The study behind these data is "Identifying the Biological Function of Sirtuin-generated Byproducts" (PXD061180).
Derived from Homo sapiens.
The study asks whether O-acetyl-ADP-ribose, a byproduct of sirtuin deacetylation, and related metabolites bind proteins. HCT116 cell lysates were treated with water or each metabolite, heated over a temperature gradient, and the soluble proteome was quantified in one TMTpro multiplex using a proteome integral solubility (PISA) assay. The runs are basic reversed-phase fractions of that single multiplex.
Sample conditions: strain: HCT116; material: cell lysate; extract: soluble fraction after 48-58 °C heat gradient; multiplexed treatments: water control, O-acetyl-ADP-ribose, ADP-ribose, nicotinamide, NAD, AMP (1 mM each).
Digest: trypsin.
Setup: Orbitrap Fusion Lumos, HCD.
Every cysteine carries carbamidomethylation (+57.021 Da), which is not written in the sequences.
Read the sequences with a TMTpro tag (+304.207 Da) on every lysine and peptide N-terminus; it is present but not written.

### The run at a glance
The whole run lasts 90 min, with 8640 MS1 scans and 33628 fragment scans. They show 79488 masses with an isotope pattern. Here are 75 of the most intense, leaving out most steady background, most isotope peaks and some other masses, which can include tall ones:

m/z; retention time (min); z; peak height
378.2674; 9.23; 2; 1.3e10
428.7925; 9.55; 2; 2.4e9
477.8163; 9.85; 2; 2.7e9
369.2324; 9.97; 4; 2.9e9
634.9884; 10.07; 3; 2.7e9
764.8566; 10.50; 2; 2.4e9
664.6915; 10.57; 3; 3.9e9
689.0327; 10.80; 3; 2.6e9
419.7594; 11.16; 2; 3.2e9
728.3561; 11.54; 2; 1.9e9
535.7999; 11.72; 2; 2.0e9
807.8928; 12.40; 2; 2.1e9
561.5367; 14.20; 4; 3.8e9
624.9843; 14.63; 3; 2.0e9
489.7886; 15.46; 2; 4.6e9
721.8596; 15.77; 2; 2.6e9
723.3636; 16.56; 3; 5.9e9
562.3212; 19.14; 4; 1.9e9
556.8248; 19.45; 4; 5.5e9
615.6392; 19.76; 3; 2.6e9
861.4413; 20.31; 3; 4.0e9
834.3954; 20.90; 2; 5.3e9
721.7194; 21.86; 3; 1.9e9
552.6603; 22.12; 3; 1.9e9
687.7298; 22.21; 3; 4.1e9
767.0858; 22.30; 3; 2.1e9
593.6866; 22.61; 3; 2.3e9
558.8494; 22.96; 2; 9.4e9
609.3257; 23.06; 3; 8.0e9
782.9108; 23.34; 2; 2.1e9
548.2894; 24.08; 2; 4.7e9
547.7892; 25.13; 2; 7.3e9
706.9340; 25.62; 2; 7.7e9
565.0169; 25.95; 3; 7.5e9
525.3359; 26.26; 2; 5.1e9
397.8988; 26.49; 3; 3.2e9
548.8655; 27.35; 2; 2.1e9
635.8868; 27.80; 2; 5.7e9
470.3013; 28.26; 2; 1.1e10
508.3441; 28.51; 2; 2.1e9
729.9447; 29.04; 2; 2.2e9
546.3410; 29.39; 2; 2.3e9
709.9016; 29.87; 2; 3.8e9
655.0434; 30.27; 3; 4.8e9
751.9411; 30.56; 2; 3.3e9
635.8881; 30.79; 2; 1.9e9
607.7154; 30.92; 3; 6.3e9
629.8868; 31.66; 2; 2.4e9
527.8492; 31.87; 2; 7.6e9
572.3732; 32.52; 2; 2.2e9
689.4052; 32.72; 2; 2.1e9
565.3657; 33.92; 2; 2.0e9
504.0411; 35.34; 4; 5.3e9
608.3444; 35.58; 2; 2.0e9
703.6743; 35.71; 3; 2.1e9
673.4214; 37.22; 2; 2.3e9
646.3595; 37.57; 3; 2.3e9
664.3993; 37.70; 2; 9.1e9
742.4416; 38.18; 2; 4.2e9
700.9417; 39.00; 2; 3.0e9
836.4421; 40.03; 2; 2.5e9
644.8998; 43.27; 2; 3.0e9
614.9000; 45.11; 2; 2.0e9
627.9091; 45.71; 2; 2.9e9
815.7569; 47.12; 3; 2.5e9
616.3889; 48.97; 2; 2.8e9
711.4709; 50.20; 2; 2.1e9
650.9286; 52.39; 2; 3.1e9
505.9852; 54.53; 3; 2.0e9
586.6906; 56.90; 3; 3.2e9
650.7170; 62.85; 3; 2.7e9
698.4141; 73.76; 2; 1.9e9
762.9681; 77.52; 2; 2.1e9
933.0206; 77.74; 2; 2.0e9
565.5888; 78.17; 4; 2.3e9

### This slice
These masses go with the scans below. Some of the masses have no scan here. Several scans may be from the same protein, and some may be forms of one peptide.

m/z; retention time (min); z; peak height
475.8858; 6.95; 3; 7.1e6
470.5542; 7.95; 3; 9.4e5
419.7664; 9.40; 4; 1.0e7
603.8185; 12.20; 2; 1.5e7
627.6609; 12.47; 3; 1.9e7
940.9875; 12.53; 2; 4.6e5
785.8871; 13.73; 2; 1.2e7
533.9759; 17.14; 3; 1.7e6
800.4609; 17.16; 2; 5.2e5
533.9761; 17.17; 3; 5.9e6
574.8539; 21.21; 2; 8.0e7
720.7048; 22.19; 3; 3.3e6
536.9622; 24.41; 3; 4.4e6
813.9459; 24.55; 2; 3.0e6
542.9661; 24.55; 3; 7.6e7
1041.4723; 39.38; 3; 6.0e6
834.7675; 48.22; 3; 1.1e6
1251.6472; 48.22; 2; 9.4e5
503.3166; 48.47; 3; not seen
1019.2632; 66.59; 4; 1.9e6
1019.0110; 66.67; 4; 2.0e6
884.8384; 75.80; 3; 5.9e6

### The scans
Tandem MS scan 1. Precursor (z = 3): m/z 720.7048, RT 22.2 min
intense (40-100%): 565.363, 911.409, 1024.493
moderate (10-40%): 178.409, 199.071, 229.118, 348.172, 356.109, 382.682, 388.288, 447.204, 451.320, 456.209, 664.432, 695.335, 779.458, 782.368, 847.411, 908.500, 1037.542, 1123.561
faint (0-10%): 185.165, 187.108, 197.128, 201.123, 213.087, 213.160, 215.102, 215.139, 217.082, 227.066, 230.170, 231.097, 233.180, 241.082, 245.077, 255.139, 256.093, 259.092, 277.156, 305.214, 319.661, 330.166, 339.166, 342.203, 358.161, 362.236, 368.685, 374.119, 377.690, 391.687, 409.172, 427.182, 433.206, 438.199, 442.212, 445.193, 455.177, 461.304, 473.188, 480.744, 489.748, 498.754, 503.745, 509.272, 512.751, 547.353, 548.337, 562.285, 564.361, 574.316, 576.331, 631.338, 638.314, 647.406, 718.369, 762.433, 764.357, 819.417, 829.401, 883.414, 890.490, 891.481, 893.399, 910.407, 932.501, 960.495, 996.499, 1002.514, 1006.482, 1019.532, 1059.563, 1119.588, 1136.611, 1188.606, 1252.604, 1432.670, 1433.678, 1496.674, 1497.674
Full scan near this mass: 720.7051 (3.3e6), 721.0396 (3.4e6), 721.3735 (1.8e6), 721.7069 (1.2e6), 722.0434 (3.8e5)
Likeliest peptide: GM[+15.9949]EGSEIVEEDVNK [confident]
Source protein: Clusterin-associated protein 1 (CLUAP1, Q96AJ1)
Explained peaks: [(185.165, "int IV-CO"), (187.108, "int DV-CO"), (199.071, "int SE-H2O"), (201.123, "int VE-CO"), (213.160, "int IV"), (215.102, "int DV"), (217.082, "int SE"), (227.066, "int ED-H2O"), (229.118, "int VE"), (231.097, "int EE-CO"), (241.082, "int EE-H2O"), (245.077, "int ED"), (259.092, "int EE"), (305.214, "cleaved tag"), (330.166, "int SEI"), (342.203, "int EIV"), (356.109, "int EED-H2O"), (358.161, "int VEE"), (362.236, "b1+"), (374.119, "int EED"), (451.320, "y1+"), (473.188, "int VEED"), (509.272, "b2+"), (547.353, "y2-H2O+"), (548.337, "y2-NH3+"), (565.363, "y2+"), (574.316, "b3-CH4SO+"), (631.338, "b4-CH4SO+"), (638.314, "b3+"), (647.406, "y3-NH3+"), (664.432, "y3+"), (695.335, "b4+"), (718.369, "b5-CH4SO+"), (762.433, "y4-NH3+"), (764.357, "b5-H2O+"), (779.458, "y4+"), (782.368, "b5+"), (847.411, "b6-CH4SO+"), (883.414, "a6+"), (890.490, "y5-H2O+"), (891.481, "y5-NH3+"), (893.399, "b6-H2O+"), (908.500, "y5+"), (911.409, "b6+"), (960.495, "b7-CH4SO+"), (996.499, "a7+"), (1006.482, "b7-H2O+"), (1019.532, "y6-H2O+"), (1024.493, "b7+"), (1037.542, "y6+"), (1059.563, "b8-CH4SO+"), (1119.588, "y7-NH3+"), (1123.561, "b8+"), (1136.611, "y7+"), (1188.606, "b9-CH4SO+"), (1252.604, "b9+"), (1432.670, "b11-CH4SO+"), (1433.678, "b11-CH4SO+ M+1"), (1496.674, "b11+"), (1497.674, "b11+ M+1")]

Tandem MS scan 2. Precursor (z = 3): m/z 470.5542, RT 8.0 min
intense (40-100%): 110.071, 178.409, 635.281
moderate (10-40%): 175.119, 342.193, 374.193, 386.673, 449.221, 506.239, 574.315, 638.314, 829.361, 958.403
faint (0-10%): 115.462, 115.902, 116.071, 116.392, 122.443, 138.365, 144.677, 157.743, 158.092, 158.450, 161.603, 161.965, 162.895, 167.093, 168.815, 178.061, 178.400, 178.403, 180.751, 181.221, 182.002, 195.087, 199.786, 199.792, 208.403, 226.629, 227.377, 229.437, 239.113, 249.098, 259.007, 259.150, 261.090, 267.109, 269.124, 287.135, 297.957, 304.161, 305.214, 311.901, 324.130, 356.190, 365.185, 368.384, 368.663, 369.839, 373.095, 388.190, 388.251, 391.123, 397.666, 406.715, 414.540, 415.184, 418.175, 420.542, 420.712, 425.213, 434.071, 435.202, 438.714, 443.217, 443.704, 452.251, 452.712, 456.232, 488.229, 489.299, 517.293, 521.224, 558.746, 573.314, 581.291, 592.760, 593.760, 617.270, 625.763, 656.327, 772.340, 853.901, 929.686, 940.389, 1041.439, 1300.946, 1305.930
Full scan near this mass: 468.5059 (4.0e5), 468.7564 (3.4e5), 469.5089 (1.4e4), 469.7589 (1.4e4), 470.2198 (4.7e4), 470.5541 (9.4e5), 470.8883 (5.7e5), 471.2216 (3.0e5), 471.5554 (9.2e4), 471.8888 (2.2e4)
Likeliest peptide: M[+15.9949]EGHEAMER [confident]
Source protein: Transcriptional repressor p66-beta (GATAD2B, Q8WXI9)
Explained peaks: [(110.071, "imm(H)"), (158.092, "y1-NH3+"), (167.093, "int GH-CO"), (175.119, "y1+"), (195.087, "int GH"), (239.113, "int HE-CO"), (249.098, "int HE-H2O"), (261.090, "int ME"), (267.109, "int HE"), (287.135, "y2-NH3+"), (304.161, "y2+"), (305.214, "cleaved tag"), (324.130, "int EGH"), (386.673, "y6++"), (388.190, "b4++"), (415.184, "y7++"), (418.175, "y3-NH3+"), (435.202, "y3+"), (443.704, "b5-H2O++"), (449.221, "precursor-CH4SO+++"), (452.251, "b1+"), (452.712, "b5++"), (488.229, "b6++"), (506.239, "y4+"), (517.293, "b2-CH4SO+"), (574.315, "b3-CH4SO+"), (581.291, "b2+"), (617.270, "y5-H2O+"), (635.281, "y5+"), (638.314, "b3+"), (772.340, "y6+"), (829.361, "y7+"), (940.389, "y8-H2O+"), (958.403, "y8+")]

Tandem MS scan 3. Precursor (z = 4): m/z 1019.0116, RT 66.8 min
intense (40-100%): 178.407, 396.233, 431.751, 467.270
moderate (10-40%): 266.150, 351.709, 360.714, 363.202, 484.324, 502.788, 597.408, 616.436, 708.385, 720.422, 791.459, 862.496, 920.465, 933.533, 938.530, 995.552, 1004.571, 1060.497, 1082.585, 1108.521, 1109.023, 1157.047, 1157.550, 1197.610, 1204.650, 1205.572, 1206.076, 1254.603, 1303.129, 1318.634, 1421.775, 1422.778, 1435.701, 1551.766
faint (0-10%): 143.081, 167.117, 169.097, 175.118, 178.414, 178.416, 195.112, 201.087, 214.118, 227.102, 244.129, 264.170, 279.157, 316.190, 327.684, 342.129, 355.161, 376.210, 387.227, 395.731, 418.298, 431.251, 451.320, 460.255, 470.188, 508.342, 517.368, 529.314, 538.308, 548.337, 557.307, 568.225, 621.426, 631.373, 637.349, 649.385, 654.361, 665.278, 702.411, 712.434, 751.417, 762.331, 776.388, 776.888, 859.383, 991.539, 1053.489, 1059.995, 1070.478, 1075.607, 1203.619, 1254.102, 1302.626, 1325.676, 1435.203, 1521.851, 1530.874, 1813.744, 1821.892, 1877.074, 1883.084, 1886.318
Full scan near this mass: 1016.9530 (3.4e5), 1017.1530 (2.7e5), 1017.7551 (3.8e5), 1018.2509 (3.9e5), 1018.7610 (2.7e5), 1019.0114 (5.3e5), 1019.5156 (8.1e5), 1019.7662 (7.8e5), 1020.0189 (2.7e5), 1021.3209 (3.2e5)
Likeliest peptide: TAATAAAAAAEPPAPPPPPPPEEDPEQDSGPEDLPLVR [confident]
Source protein: Retinoblastoma-associated protein (RB1, P06400)
Explained peaks: [(175.118, "y1+"), (214.118, "int AAA"), (244.129, "int AAT"), (266.150, "int PPA"), (342.129, "int EDP"), (355.161, "int PEQ"), (363.202, "int PPAP"), (460.255, "int PPAPP"), (470.188, "int DPEQ"), (484.324, "y4+"), (548.337, "b3+"), (557.307, "int PPAPPP"), (568.225, "int PPEED"), (597.408, "y5+"), (631.373, "b4-H2O+"), (649.385, "b4+"), (665.278, "int PPPEED"), (702.411, "b5-H2O+"), (712.434, "y6+"), (720.422, "b5+"), (776.388, "y14++"), (776.888, "y14++ M+1"), (791.459, "b6+"), (862.496, "b7+"), (933.533, "b8+"), (938.530, "y8+"), (995.552, "y9+"), (1004.571, "b9+"), (1059.995, "y19++"), (1060.497, "y19++ M+1"), (1075.607, "b10+"), (1082.585, "y10+"), (1108.521, "y20++"), (1109.023, "y20++ M+1"), (1157.047, "y21++"), (1157.550, "y21++ M+1"), (1197.610, "y11+"), (1204.650, "b11+"), (1205.572, "y22++"), (1206.076, "y22++ M+1"), (1254.102, "y23++"), (1302.626, "y24++"), (1325.676, "y12+"), (1435.203, "y27++"), (1435.701, "y27++ M+1"), (1551.766, "y14+")]

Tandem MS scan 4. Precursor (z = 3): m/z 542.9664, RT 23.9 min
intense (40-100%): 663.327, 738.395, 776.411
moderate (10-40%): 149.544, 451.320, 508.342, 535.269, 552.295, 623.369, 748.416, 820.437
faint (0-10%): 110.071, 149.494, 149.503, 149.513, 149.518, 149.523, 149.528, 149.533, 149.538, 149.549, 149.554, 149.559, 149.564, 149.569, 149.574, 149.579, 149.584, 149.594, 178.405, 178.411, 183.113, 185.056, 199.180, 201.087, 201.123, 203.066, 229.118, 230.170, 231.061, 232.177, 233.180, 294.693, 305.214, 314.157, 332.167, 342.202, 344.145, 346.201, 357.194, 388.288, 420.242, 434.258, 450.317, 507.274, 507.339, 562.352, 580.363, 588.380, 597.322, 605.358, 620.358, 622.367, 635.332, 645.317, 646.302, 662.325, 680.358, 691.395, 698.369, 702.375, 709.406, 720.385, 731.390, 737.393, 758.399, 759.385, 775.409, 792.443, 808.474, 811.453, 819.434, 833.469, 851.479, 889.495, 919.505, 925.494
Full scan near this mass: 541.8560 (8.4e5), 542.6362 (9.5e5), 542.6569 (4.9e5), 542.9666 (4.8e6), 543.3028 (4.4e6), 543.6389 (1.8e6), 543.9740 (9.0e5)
Likeliest peptide: DDQLLDDGK [confident]
Source protein: Elongin-B (ELOB, Q15370)
Explained peaks: [(201.123, "int LD-CO"), (203.066, "int DD-CO"), (229.118, "int LD"), (231.061, "int DD"), (305.214, "cleaved tag"), (342.202, "int LLD"), (344.145, "int LDD"), (420.242, "b1+"), (451.320, "y1+"), (507.274, "a2+"), (508.342, "y2+"), (535.269, "b2+"), (605.358, "y3-H2O+"), (623.369, "y3+"), (635.332, "a3+"), (645.317, "b3-H2O+"), (646.302, "b3-NH3+"), (663.327, "b3+"), (720.385, "y4-H2O+"), (738.395, "y4+"), (748.416, "a4+"), (758.399, "b4-H2O+"), (759.385, "b4-NH3+"), (776.411, "b4+"), (833.469, "y5-H2O+"), (851.479, "y5+"), (889.495, "b5+")]
Further peaks fit a co-eluting peptide: DSLAEVEEK (3+, m/z 543.31): y2+ 580.363, b3+ 620.358, b4+ 691.395, y3+ 709.406, y4+ 808.474, b5+ 820.437, b6+ 919.505

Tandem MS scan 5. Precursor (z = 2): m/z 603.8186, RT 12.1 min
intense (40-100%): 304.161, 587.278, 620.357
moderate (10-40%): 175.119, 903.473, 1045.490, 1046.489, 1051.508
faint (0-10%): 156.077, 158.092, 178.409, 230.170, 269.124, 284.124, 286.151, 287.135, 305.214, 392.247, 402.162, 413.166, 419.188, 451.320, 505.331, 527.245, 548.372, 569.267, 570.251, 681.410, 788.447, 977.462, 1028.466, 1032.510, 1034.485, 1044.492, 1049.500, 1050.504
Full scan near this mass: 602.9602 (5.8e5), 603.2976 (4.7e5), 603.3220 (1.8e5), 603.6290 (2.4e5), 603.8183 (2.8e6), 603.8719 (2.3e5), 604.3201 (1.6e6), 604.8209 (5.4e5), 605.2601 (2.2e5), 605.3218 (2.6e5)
Likeliest peptide: SLDPADER [confident]
Source protein: Transcriptional repressor p66-beta (GATAD2B, Q8WXI9)
Explained peaks: [(158.092, "y1-NH3+"), (175.119, "y1+"), (284.124, "int DPA"), (286.151, "y2-H2O+"), (287.135, "y2-NH3+"), (304.161, "y2+"), (305.214, "cleaved tag"), (392.247, "b1+"), (402.162, "y3-NH3+"), (413.166, "int PADE"), (419.188, "y3+"), (505.331, "b2+"), (569.267, "y5-H2O+"), (570.251, "y5-NH3+"), (587.278, "y5+"), (620.357, "b3+"), (788.447, "b5+"), (903.473, "b6+"), (1032.510, "b7+")]

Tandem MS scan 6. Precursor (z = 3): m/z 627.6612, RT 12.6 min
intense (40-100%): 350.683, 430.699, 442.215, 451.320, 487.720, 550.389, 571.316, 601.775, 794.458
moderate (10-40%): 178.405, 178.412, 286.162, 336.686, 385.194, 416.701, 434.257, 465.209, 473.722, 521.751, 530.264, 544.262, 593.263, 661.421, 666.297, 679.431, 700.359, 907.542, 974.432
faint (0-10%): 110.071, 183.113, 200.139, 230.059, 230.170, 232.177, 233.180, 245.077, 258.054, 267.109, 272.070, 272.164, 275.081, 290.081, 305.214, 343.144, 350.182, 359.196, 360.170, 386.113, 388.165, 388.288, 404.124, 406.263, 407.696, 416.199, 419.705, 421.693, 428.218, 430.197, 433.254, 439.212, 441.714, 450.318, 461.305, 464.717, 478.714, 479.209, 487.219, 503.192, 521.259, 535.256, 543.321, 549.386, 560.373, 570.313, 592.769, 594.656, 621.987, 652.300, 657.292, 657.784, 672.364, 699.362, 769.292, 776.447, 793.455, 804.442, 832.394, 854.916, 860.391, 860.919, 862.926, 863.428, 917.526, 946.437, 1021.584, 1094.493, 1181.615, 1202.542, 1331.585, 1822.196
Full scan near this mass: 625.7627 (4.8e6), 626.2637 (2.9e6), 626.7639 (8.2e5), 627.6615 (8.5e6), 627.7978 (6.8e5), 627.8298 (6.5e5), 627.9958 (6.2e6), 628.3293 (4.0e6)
Likeliest peptide: EHECNIDEVK [confident]
Source protein: Retinoblastoma-associated protein (RB1, P06400)
Explained peaks: [(110.071, "imm(H)"), (245.077, "int DE"), (267.109, "int HE"), (272.070, "int EC-H2O"), (275.081, "int CN"), (286.162, "b2++"), (290.081, "int EC"), (305.214, "cleaved tag"), (350.683, "b3++"), (386.113, "int ECN-H2O"), (388.165, "int CNI"), (404.124, "int ECN"), (406.263, "a1+"), (421.693, "b4-H2O++"), (430.699, "b4++"), (434.257, "b1+"), (451.320, "y1+"), (478.714, "b5-H2O++"), (479.209, "b5-NH3++"), (487.720, "b5++"), (503.192, "int CNID"), (535.256, "b6-H2O++"), (543.321, "a2+"), (544.262, "b6++"), (550.389, "y2+"), (571.316, "b2+"), (592.769, "b7-H2O++"), (593.263, "b7-NH3++"), (601.775, "b7++"), (621.987, "precursor-NH3+++"), (657.292, "b8-H2O++"), (657.784, "b8-NH3++"), (661.421, "y3-H2O+"), (666.297, "b8++"), (672.364, "a3+"), (679.431, "y3+"), (700.359, "b3+"), (776.447, "y4-H2O+"), (794.458, "y4+"), (832.394, "a4+"), (860.391, "b4+"), (907.542, "y5+"), (946.437, "a5+"), (974.432, "b5+"), (1021.584, "y6+"), (1181.615, "y7+"), (1202.542, "b7+"), (1331.585, "b8+")]

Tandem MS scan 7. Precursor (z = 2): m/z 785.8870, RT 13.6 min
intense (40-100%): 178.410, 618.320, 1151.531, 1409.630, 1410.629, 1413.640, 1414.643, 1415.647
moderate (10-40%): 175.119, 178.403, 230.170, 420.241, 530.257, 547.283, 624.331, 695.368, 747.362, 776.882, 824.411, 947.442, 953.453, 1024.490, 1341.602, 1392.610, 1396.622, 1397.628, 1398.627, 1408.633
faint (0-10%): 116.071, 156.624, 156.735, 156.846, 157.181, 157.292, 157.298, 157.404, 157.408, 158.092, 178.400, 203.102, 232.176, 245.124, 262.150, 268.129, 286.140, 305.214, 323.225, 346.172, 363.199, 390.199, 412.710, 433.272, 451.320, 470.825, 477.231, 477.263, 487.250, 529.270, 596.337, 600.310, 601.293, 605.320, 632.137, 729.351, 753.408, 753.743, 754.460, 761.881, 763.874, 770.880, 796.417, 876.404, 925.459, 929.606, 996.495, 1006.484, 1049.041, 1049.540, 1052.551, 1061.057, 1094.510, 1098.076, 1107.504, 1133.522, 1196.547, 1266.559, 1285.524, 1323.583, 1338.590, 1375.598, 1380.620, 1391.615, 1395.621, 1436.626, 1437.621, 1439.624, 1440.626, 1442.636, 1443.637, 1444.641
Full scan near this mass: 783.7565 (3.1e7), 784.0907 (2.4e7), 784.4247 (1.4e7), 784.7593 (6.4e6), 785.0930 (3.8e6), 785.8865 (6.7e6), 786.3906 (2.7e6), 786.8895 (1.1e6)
Likeliest peptide: DGFAEEAPSTSR [confident]
Source protein: Non-structural maintenance of chromosomes element 3 homolog (NSMCE3, Q96MG7)
Explained peaks: [(158.092, "y1-NH3+"), (175.119, "y1+"), (245.124, "y2-NH3+"), (262.150, "y2+"), (268.129, "int PST-H2O"), (286.140, "int PST"), (305.214, "cleaved tag"), (346.172, "y3-NH3+"), (363.199, "y3+"), (420.241, "b1+"), (477.263, "b2+"), (529.270, "y5-H2O+"), (530.257, "y5-NH3+"), (547.283, "y5+"), (596.337, "a3+"), (600.310, "y6-H2O+"), (601.293, "y6-NH3+"), (618.320, "y6+"), (624.331, "b3+"), (695.368, "b4+"), (729.351, "y7-H2O+"), (747.362, "y7+"), (776.882, "precursor-H2O++"), (796.417, "a5+"), (824.411, "b5+"), (876.404, "y8+"), (925.459, "a6+"), (947.442, "y9+"), (953.453, "b6+"), (996.495, "a7+"), (1006.484, "b7-H2O+"), (1024.490, "b7+"), (1094.510, "y10+"), (1133.522, "y11-H2O+"), (1151.531, "y11+")]

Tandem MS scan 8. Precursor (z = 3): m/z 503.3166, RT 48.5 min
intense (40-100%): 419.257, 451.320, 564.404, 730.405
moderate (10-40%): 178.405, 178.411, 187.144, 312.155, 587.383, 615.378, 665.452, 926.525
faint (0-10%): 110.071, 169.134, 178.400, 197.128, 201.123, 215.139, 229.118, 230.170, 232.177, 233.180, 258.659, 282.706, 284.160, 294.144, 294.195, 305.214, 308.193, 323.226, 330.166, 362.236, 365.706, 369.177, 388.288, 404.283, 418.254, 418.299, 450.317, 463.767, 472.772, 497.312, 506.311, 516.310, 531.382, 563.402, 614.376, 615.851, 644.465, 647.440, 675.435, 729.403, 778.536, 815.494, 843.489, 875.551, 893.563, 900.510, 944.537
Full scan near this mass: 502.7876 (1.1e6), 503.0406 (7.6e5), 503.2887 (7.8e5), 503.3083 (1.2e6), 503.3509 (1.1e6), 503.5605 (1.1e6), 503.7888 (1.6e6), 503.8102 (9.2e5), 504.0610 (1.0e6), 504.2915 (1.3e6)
Likeliest peptide: GGPVDLTLK [confident]
Source protein: Inhibitor of nuclear factor kappa-B kinase subunit alpha (CHUK, O15111)
Explained peaks: [(169.134, "int PV-CO"), (187.144, "int LT-CO"), (197.128, "int PV"), (201.123, "int DL-CO"), (215.139, "int LT"), (229.118, "int DL"), (282.706, "y2++"), (305.214, "cleaved tag"), (312.155, "int PVD"), (330.166, "int DLT"), (362.236, "b1+"), (369.177, "int GPVD"), (419.257, "b2+"), (451.320, "y1+"), (497.312, "precursor-H2O+++"), (516.310, "b3+"), (564.404, "y2+"), (587.383, "a4+"), (615.378, "b4+"), (647.440, "y3-H2O+"), (665.452, "y3+"), (730.405, "b5+"), (778.536, "y4+"), (815.494, "a6+"), (843.489, "b6+"), (875.551, "y5-H2O+"), (893.563, "y5+"), (926.525, "b7-H2O+"), (944.537, "b7+")]

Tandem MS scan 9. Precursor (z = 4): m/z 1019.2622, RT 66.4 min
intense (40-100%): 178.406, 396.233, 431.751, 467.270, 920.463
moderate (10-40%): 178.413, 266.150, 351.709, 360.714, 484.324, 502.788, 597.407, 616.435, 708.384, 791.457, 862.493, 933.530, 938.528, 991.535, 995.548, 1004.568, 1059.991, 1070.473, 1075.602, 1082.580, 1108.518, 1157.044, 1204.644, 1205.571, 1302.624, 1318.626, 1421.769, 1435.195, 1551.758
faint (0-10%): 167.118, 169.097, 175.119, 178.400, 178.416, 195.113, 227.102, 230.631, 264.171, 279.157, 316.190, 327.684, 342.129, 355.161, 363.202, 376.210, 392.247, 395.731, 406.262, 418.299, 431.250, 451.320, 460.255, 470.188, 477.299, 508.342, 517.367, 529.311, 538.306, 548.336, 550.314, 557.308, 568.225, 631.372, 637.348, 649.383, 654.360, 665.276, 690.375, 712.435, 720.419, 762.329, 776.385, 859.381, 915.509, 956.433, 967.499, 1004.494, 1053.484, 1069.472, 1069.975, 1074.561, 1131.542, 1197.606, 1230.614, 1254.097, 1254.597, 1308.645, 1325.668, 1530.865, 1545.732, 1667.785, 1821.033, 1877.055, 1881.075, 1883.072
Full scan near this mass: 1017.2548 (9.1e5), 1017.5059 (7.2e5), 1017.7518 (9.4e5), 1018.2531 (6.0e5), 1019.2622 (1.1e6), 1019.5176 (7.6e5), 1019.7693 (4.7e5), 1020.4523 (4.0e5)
Likeliest peptide: TAATAAAAAAEPPAPPPPPPPEEDPEQDSGPEDLPLVR at M+1 [confident]
Source protein: Retinoblastoma-associated protein (RB1, P06400)
Explained peaks: [(175.119, "y1+"), (266.150, "int PPA"), (342.129, "int EDP"), (355.161, "int PEQ"), (363.202, "int PPAP"), (406.262, "b1+"), (460.255, "int PPAPP"), (470.188, "int DPEQ"), (477.299, "b2+"), (484.324, "y4+"), (548.336, "b3+"), (557.308, "int PPAPPP"), (568.225, "int PPEED"), (597.407, "y5+"), (631.372, "b4-H2O+"), (649.383, "b4+"), (665.276, "int PPPEED"), (712.435, "y6+"), (720.419, "b5+"), (776.385, "y14++"), (791.457, "b6+"), (862.493, "b7+"), (933.530, "b8+"), (938.528, "y8+"), (995.548, "y9+"), (1004.568, "b9+"), (1059.991, "y19++"), (1075.602, "b10+"), (1082.580, "y10+"), (1108.518, "y20++"), (1157.044, "y21++"), (1197.606, "y11+"), (1204.644, "b11+"), (1205.571, "y22++"), (1254.097, "y23++"), (1254.597, "y23++ M+1"), (1302.624, "y24++"), (1308.645, "y12-NH3+"), (1325.668, "y12+"), (1435.195, "y27++"), (1551.758, "y14+")]

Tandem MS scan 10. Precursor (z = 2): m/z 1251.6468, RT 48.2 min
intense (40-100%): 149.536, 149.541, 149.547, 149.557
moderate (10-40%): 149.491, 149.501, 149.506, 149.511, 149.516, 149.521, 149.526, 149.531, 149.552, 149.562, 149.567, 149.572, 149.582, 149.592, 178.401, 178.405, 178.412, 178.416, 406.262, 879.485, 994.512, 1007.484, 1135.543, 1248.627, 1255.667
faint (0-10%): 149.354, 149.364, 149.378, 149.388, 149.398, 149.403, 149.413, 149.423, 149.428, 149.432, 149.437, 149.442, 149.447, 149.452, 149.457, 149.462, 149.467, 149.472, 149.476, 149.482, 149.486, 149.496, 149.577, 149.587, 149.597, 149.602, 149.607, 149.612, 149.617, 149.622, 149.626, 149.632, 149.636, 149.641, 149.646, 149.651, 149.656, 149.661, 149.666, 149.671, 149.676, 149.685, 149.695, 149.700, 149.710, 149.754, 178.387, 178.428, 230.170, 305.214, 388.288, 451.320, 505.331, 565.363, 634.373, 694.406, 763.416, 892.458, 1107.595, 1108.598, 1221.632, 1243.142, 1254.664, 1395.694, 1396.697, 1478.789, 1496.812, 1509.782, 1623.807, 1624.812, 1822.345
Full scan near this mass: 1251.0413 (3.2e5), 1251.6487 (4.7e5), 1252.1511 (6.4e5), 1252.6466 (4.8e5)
Likeliest peptide: TVEEEDQIFLDGQENK [confident]
Source protein: Nuclear envelope pore membrane protein POM 121 (POM121, Q96HA1) (or a close relative)
Explained peaks: [(305.214, "cleaved tag"), (406.262, "b1+"), (451.320, "y1+"), (505.331, "b2+"), (565.363, "y2+"), (634.373, "b3+"), (694.406, "y3+"), (763.416, "b4+"), (879.485, "y5+"), (892.458, "b5+"), (994.512, "y6+"), (1007.484, "b6+"), (1107.595, "y7+"), (1108.598, "y7+ M+1"), (1135.543, "b7+"), (1243.142, "precursor-NH3++"), (1248.627, "b8+"), (1254.664, "y8+"), (1255.667, "y8+ M+1"), (1395.694, "b9+"), (1396.697, "b9+ M+1"), (1478.789, "y10-NH3+"), (1623.807, "b11+"), (1624.812, "b11+ M+1")]

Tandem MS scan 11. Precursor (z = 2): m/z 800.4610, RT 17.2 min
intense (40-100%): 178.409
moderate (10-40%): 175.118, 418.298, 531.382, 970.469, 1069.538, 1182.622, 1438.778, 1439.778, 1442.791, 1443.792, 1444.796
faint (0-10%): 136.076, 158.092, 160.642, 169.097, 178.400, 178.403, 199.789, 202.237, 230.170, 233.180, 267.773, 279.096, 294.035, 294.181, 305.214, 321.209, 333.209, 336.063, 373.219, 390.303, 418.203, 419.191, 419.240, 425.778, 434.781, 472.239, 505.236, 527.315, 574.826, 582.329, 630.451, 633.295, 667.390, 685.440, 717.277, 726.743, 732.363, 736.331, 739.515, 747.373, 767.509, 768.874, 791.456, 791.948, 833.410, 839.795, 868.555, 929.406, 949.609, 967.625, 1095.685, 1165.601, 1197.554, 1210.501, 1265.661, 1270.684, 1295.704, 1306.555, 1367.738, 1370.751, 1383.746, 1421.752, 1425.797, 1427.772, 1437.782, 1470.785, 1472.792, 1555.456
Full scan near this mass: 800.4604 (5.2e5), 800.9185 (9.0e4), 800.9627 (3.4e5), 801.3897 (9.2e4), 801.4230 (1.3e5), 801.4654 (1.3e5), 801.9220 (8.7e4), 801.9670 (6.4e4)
Likeliest peptide: IIVHTVQSQDR [confident]
Source protein: Inhibitor of nuclear factor kappa-B kinase subunit alpha (CHUK, O15111)
Explained peaks: [(158.092, "y1-NH3+"), (175.118, "y1+"), (305.214, "cleaved tag"), (390.303, "a1+"), (418.203, "y3+"), (418.298, "b1+"), (425.778, "b5-H2O++"), (434.781, "b5++"), (505.236, "y4+"), (531.382, "b2+"), (630.451, "b3+"), (633.295, "y5+"), (732.363, "y6+"), (739.515, "a4+"), (767.509, "b4+"), (791.456, "precursor-H2O++"), (791.948, "precursor-NH3++"), (833.410, "y7+"), (868.555, "b5+"), (949.609, "b6-H2O+"), (967.625, "b6+"), (970.469, "y8+"), (1069.538, "y9+"), (1095.685, "b7+"), (1165.601, "y10-NH3+"), (1182.622, "y10+"), (1425.797, "b10+")]

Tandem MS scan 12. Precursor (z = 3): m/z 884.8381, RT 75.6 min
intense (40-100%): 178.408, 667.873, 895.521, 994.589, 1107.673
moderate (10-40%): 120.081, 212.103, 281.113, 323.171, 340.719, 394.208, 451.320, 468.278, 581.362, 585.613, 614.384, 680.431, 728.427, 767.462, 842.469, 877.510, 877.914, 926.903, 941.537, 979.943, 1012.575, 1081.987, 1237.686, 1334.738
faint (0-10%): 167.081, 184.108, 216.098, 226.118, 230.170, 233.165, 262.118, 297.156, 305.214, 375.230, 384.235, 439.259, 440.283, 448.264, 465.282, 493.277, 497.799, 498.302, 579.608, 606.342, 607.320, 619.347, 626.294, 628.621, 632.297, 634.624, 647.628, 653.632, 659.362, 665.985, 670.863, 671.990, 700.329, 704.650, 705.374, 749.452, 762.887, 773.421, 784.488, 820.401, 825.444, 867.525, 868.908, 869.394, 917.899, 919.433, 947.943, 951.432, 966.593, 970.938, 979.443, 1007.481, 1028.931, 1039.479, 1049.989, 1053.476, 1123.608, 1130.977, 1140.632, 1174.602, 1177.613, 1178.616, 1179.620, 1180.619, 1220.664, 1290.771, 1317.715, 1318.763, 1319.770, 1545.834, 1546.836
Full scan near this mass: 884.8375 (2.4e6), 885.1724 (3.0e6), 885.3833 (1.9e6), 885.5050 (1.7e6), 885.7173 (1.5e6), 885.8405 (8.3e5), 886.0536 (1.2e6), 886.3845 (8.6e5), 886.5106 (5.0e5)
Likeliest peptide: YIVSQVLPNPPQAVNNYK [confident]
Source protein: Spindle and kinetochore-associated protein 3 (SKA3, Q8IX90)
Explained peaks: [(184.108, "int PN-CO"), (212.103, "int PN"), (216.098, "int SQ"), (226.118, "int PQ"), (297.156, "int PQA"), (305.214, "cleaved tag"), (323.171, "int PPQ"), (394.208, "int PPQA"), (440.283, "a1+"), (451.320, "y1+"), (468.278, "b1+"), (493.277, "int PPQAV"), (581.362, "b2+"), (607.320, "int PPQAVN"), (614.384, "y2+"), (619.347, "y8++"), (659.362, "y9-NH3++"), (667.873, "y9++"), (680.431, "b3+"), (728.427, "y3+"), (749.452, "b4-H2O+"), (767.462, "b4+"), (773.421, "y11++"), (825.444, "y4-NH3+"), (842.469, "y4+"), (867.525, "a5+"), (877.510, "b5-H2O+"), (895.521, "b5+"), (941.537, "y5+"), (966.593, "a6+"), (994.589, "b6+"), (1012.575, "y6+"), (1107.673, "b7+"), (1123.608, "y7-NH3+"), (1140.632, "y7+"), (1220.664, "y8-NH3+"), (1237.686, "y8+"), (1290.771, "a9+"), (1317.715, "y9-NH3+"), (1318.763, "b9+"), (1319.770, "b9+ M+1"), (1334.738, "y9+"), (1545.834, "y11+"), (1546.836, "y11+ M+1")]

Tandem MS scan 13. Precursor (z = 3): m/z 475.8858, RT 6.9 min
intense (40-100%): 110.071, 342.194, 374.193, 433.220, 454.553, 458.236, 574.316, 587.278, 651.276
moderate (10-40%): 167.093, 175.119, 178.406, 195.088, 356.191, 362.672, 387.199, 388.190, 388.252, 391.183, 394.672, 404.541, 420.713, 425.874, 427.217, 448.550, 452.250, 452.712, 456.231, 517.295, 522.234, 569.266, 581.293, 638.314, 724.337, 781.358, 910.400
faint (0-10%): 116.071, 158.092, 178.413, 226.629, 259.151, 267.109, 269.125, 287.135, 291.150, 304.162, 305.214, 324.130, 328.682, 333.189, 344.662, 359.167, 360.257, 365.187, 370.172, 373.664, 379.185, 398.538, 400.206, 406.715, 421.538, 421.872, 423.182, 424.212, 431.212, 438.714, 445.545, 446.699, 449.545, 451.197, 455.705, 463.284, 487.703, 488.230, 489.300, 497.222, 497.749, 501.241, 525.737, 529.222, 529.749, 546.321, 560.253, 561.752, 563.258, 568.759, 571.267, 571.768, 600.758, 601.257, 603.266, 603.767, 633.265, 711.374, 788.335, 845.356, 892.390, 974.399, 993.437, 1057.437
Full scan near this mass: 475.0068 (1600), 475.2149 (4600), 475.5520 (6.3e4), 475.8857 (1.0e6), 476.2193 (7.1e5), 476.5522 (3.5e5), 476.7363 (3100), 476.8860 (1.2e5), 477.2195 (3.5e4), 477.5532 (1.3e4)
Relative to scan 2, the neutral mass is about 15.99 Da heavier. Recurring here: that scan's b1+, b2+, b3+, b4++, b5++, b6++, y1+ and y2+. Shifted by that mass, divided by the ion's charge: that scan's y3+ to 451.197, y4+ to 522.234, y5+ to 651.276, y6+ to 788.335, y6++ to 394.672.
Likeliest peptide: M[+15.9949]EGHEAM[+15.9949]ER [confident]
Source protein: Transcriptional repressor p66-beta (GATAD2B, Q8WXI9)
Explained peaks: [(110.071, "imm(H)"), (158.092, "y1-NH3+"), (175.119, "y1+"), (287.135, "y2-NH3+"), (304.162, "y2+"), (305.214, "cleaved tag"), (324.130, "int EGH"), (362.672, "y6-CH4SO++"), (379.185, "b4-H2O++"), (387.199, "y3-CH4SO+"), (388.190, "b4++"), (391.183, "y7-CH4SO++"), (394.672, "y6++"), (423.182, "y7++"), (451.197, "y3+"), (452.250, "b1+"), (452.712, "b5++"), (454.553, "precursor-CH4SO+++"), (455.705, "y8-CH4SO++"), (458.236, "y4-CH4SO+"), (487.703, "y8++"), (488.230, "b6++"), (517.295, "b2-CH4SO+"), (522.234, "y4+"), (561.752, "b7++"), (574.316, "b3-CH4SO+"), (581.293, "b2+"), (587.278, "y5-CH4SO+"), (633.265, "y5-H2O+"), (638.314, "b3+"), (651.276, "y5+"), (711.374, "b4-CH4SO+"), (724.337, "y6-CH4SO+"), (781.358, "y7-CH4SO+"), (788.335, "y6+"), (845.356, "y7+"), (910.400, "y8-CH4SO+"), (974.399, "y8+")]

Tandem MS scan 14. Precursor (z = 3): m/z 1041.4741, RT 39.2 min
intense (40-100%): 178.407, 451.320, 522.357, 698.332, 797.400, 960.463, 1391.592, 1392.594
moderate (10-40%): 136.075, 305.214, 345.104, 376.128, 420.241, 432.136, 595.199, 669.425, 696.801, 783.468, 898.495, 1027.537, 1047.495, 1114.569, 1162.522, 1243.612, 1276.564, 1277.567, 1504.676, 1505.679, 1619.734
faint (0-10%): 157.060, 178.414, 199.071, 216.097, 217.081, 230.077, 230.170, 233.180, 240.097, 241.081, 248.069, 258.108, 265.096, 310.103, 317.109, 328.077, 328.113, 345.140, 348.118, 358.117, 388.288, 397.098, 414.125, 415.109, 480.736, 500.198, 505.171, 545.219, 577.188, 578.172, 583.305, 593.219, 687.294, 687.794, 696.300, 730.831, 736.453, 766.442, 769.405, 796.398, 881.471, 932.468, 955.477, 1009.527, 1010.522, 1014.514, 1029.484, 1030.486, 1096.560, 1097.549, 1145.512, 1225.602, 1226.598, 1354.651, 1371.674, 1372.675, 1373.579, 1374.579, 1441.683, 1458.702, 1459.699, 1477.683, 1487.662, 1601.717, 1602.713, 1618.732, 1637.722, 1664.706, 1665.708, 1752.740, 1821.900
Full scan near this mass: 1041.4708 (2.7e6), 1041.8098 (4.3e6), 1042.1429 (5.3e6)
Likeliest peptide: DYDVYSDNDICSQESEDNFAK [confident]
Source protein: Zinc finger CCCH domain-containing protein 8 (ZC3H8, Q8N5P1)
Explained peaks: [(136.075, "imm(Y)"), (199.071, "int ES-H2O"), (216.097, "int SQ"), (217.081, "int ES"), (230.077, "int DN"), (240.097, "int QE-H2O"), (248.069, "int CS"), (258.108, "int QE"), (305.214, "cleaved tag"), (317.109, "int SDN"), (345.104, "int DND"), (345.140, "int SQE"), (358.117, "int CSQ-H2O"), (376.128, "int CSQ"), (420.241, "b1+"), (432.136, "int SDND"), (451.320, "y1+"), (505.171, "int CSQE"), (522.357, "y2+"), (583.305, "b2+"), (669.425, "y3+"), (698.332, "b3+"), (766.442, "y4-NH3+"), (769.405, "a4+"), (783.468, "y4+"), (797.400, "b4+"), (881.471, "y5-NH3+"), (898.495, "y5+"), (932.468, "a5+"), (960.463, "b5+"), (1009.527, "y6-H2O+"), (1027.537, "y6+"), (1029.484, "b6-H2O+"), (1030.486, "b6-H2O+ M+1"), (1047.495, "b6+"), (1096.560, "y7-H2O+"), (1097.549, "y7-NH3+"), (1114.569, "y7+"), (1162.522, "b7+"), (1225.602, "y8-H2O+"), (1243.612, "y8+"), (1276.564, "b8+"), (1277.567, "b8+ M+1"), (1354.651, "y9-NH3+"), (1371.674, "y9+"), (1372.675, "y9+ M+1"), (1373.579, "b9-H2O+"), (1391.592, "b9+"), (1392.594, "b9+ M+1"), (1441.683, "y10-NH3+"), (1458.702, "y10+"), (1459.699, "y10+ M+1"), (1487.662, "b10-NH3+"), (1504.676, "b10+"), (1505.679, "b10+ M+1"), (1601.717, "y11-NH3+"), (1602.713, "y11-NH3+ M+1"), (1618.732, "y11+"), (1619.734, "y11+ M+1"), (1664.706, "b11+"), (1665.708, "b11+ M+1")]

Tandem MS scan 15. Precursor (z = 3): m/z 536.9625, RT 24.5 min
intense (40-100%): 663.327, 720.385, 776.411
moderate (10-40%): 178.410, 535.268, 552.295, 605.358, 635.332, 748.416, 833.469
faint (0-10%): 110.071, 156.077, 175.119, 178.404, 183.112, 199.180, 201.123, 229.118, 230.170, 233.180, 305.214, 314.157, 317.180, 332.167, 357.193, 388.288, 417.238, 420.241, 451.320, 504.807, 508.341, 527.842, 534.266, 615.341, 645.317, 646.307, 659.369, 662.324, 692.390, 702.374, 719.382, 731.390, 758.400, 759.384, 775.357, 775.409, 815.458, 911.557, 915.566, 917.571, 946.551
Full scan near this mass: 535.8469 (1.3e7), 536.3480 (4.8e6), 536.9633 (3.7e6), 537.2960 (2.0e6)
Against scan 4, the neutral mass is about 18.01 Da lighter. The peaks in common include that scan's b1+, b2+, b3+, b4+, y1+ and y2+. Moved by the same mass: that scan's y3+ to 605.358, y4+ to 720.385, y5+ to 833.469.
Likeliest peptide: DDQLLDD[-18.0106]GK [fairly confident]
Source protein: Elongin-B (ELOB, Q15370)
Explained peaks: [(201.123, "int LD-CO"), (229.118, "int LD"), (305.214, "cleaved tag"), (417.238, "y5++"), (420.241, "b1+"), (451.320, "y1+"), (508.341, "y2+"), (535.268, "b2+"), (605.358, "y3+"), (635.332, "a3+"), (645.317, "b3-H2O+"), (646.307, "b3-NH3+"), (663.327, "b3+"), (702.374, "y4-H2O+"), (720.385, "y4+"), (748.416, "a4+"), (758.400, "b4-H2O+"), (759.384, "b4-NH3+"), (776.411, "b4+"), (815.458, "y5-H2O+"), (833.469, "y5+"), (946.551, "y6+")]

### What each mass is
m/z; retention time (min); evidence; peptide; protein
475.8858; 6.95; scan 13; M[+15.9949]EGHEAM[+15.9949]ER; GATAD2B
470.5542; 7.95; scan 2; M[+15.9949]EGHEAMER; GATAD2B
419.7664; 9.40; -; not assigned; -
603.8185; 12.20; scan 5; SLDPADER; GATAD2B
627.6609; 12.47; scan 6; EHECNIDEVK; RB1
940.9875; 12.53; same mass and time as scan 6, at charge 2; EHECNIDEVK; RB1
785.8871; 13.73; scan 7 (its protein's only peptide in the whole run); DGFAEEAPSTSR; NSMCE3 (rests on one peptide)
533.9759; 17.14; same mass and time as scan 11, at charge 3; IIVHTVQSQDR; CHUK
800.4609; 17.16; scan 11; IIVHTVQSQDR; CHUK
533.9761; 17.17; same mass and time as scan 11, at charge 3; IIVHTVQSQDR; CHUK
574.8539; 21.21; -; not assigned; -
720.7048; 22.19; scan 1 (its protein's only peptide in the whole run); GM[+15.9949]EGSEIVEEDVNK; CLUAP1 (rests on one peptide)
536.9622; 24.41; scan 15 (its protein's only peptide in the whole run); DDQLLDD[-18.0106]GK; ELOB (rests on one peptide)
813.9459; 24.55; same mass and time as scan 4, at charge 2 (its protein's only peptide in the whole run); DDQLLDDGK; ELOB (rests on one peptide)
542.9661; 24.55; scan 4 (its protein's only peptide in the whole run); DDQLLDDGK; ELOB (rests on one peptide)
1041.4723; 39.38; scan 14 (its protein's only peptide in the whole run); DYDVYSDNDICSQESEDNFAK; ZC3H8 (rests on one peptide)
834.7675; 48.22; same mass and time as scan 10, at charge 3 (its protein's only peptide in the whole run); TVEEEDQIFLDGQENK; POM121 (or a close relative) (rests on one peptide)
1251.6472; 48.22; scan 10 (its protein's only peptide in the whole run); TVEEEDQIFLDGQENK; POM121 (or a close relative) (rests on one peptide)
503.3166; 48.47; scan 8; GGPVDLTLK; CHUK
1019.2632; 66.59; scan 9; TAATAAAAAAEPPAPPPPPPPEEDPEQDSGPEDLPLVR at M+1; RB1
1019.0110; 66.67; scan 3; TAATAAAAAAEPPAPPPPPPPEEDPEQDSGPEDLPLVR; RB1
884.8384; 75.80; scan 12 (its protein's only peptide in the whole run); YIVSQVLPNPPQAVNNYK; SKA3 (rests on one peptide)

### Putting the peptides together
- Scans 2, 5 and 13: 2 peptides of Transcriptional repressor p66-beta (GATAD2B, Q8WXI9). These scans cover residues 17-24 and 34-42 of its 593 residues.
- Scans 3, 6 and 9: 2 peptides of Retinoblastoma-associated protein (RB1, P06400). These scans cover residues 9-46 and 280-289 of its 928 residues.
- Scans 8 and 11: 2 peptides of Inhibitor of nuclear factor kappa-B kinase subunit alpha (CHUK, O15111). These scans cover residues 288-296 and 589-599 of its 745 residues.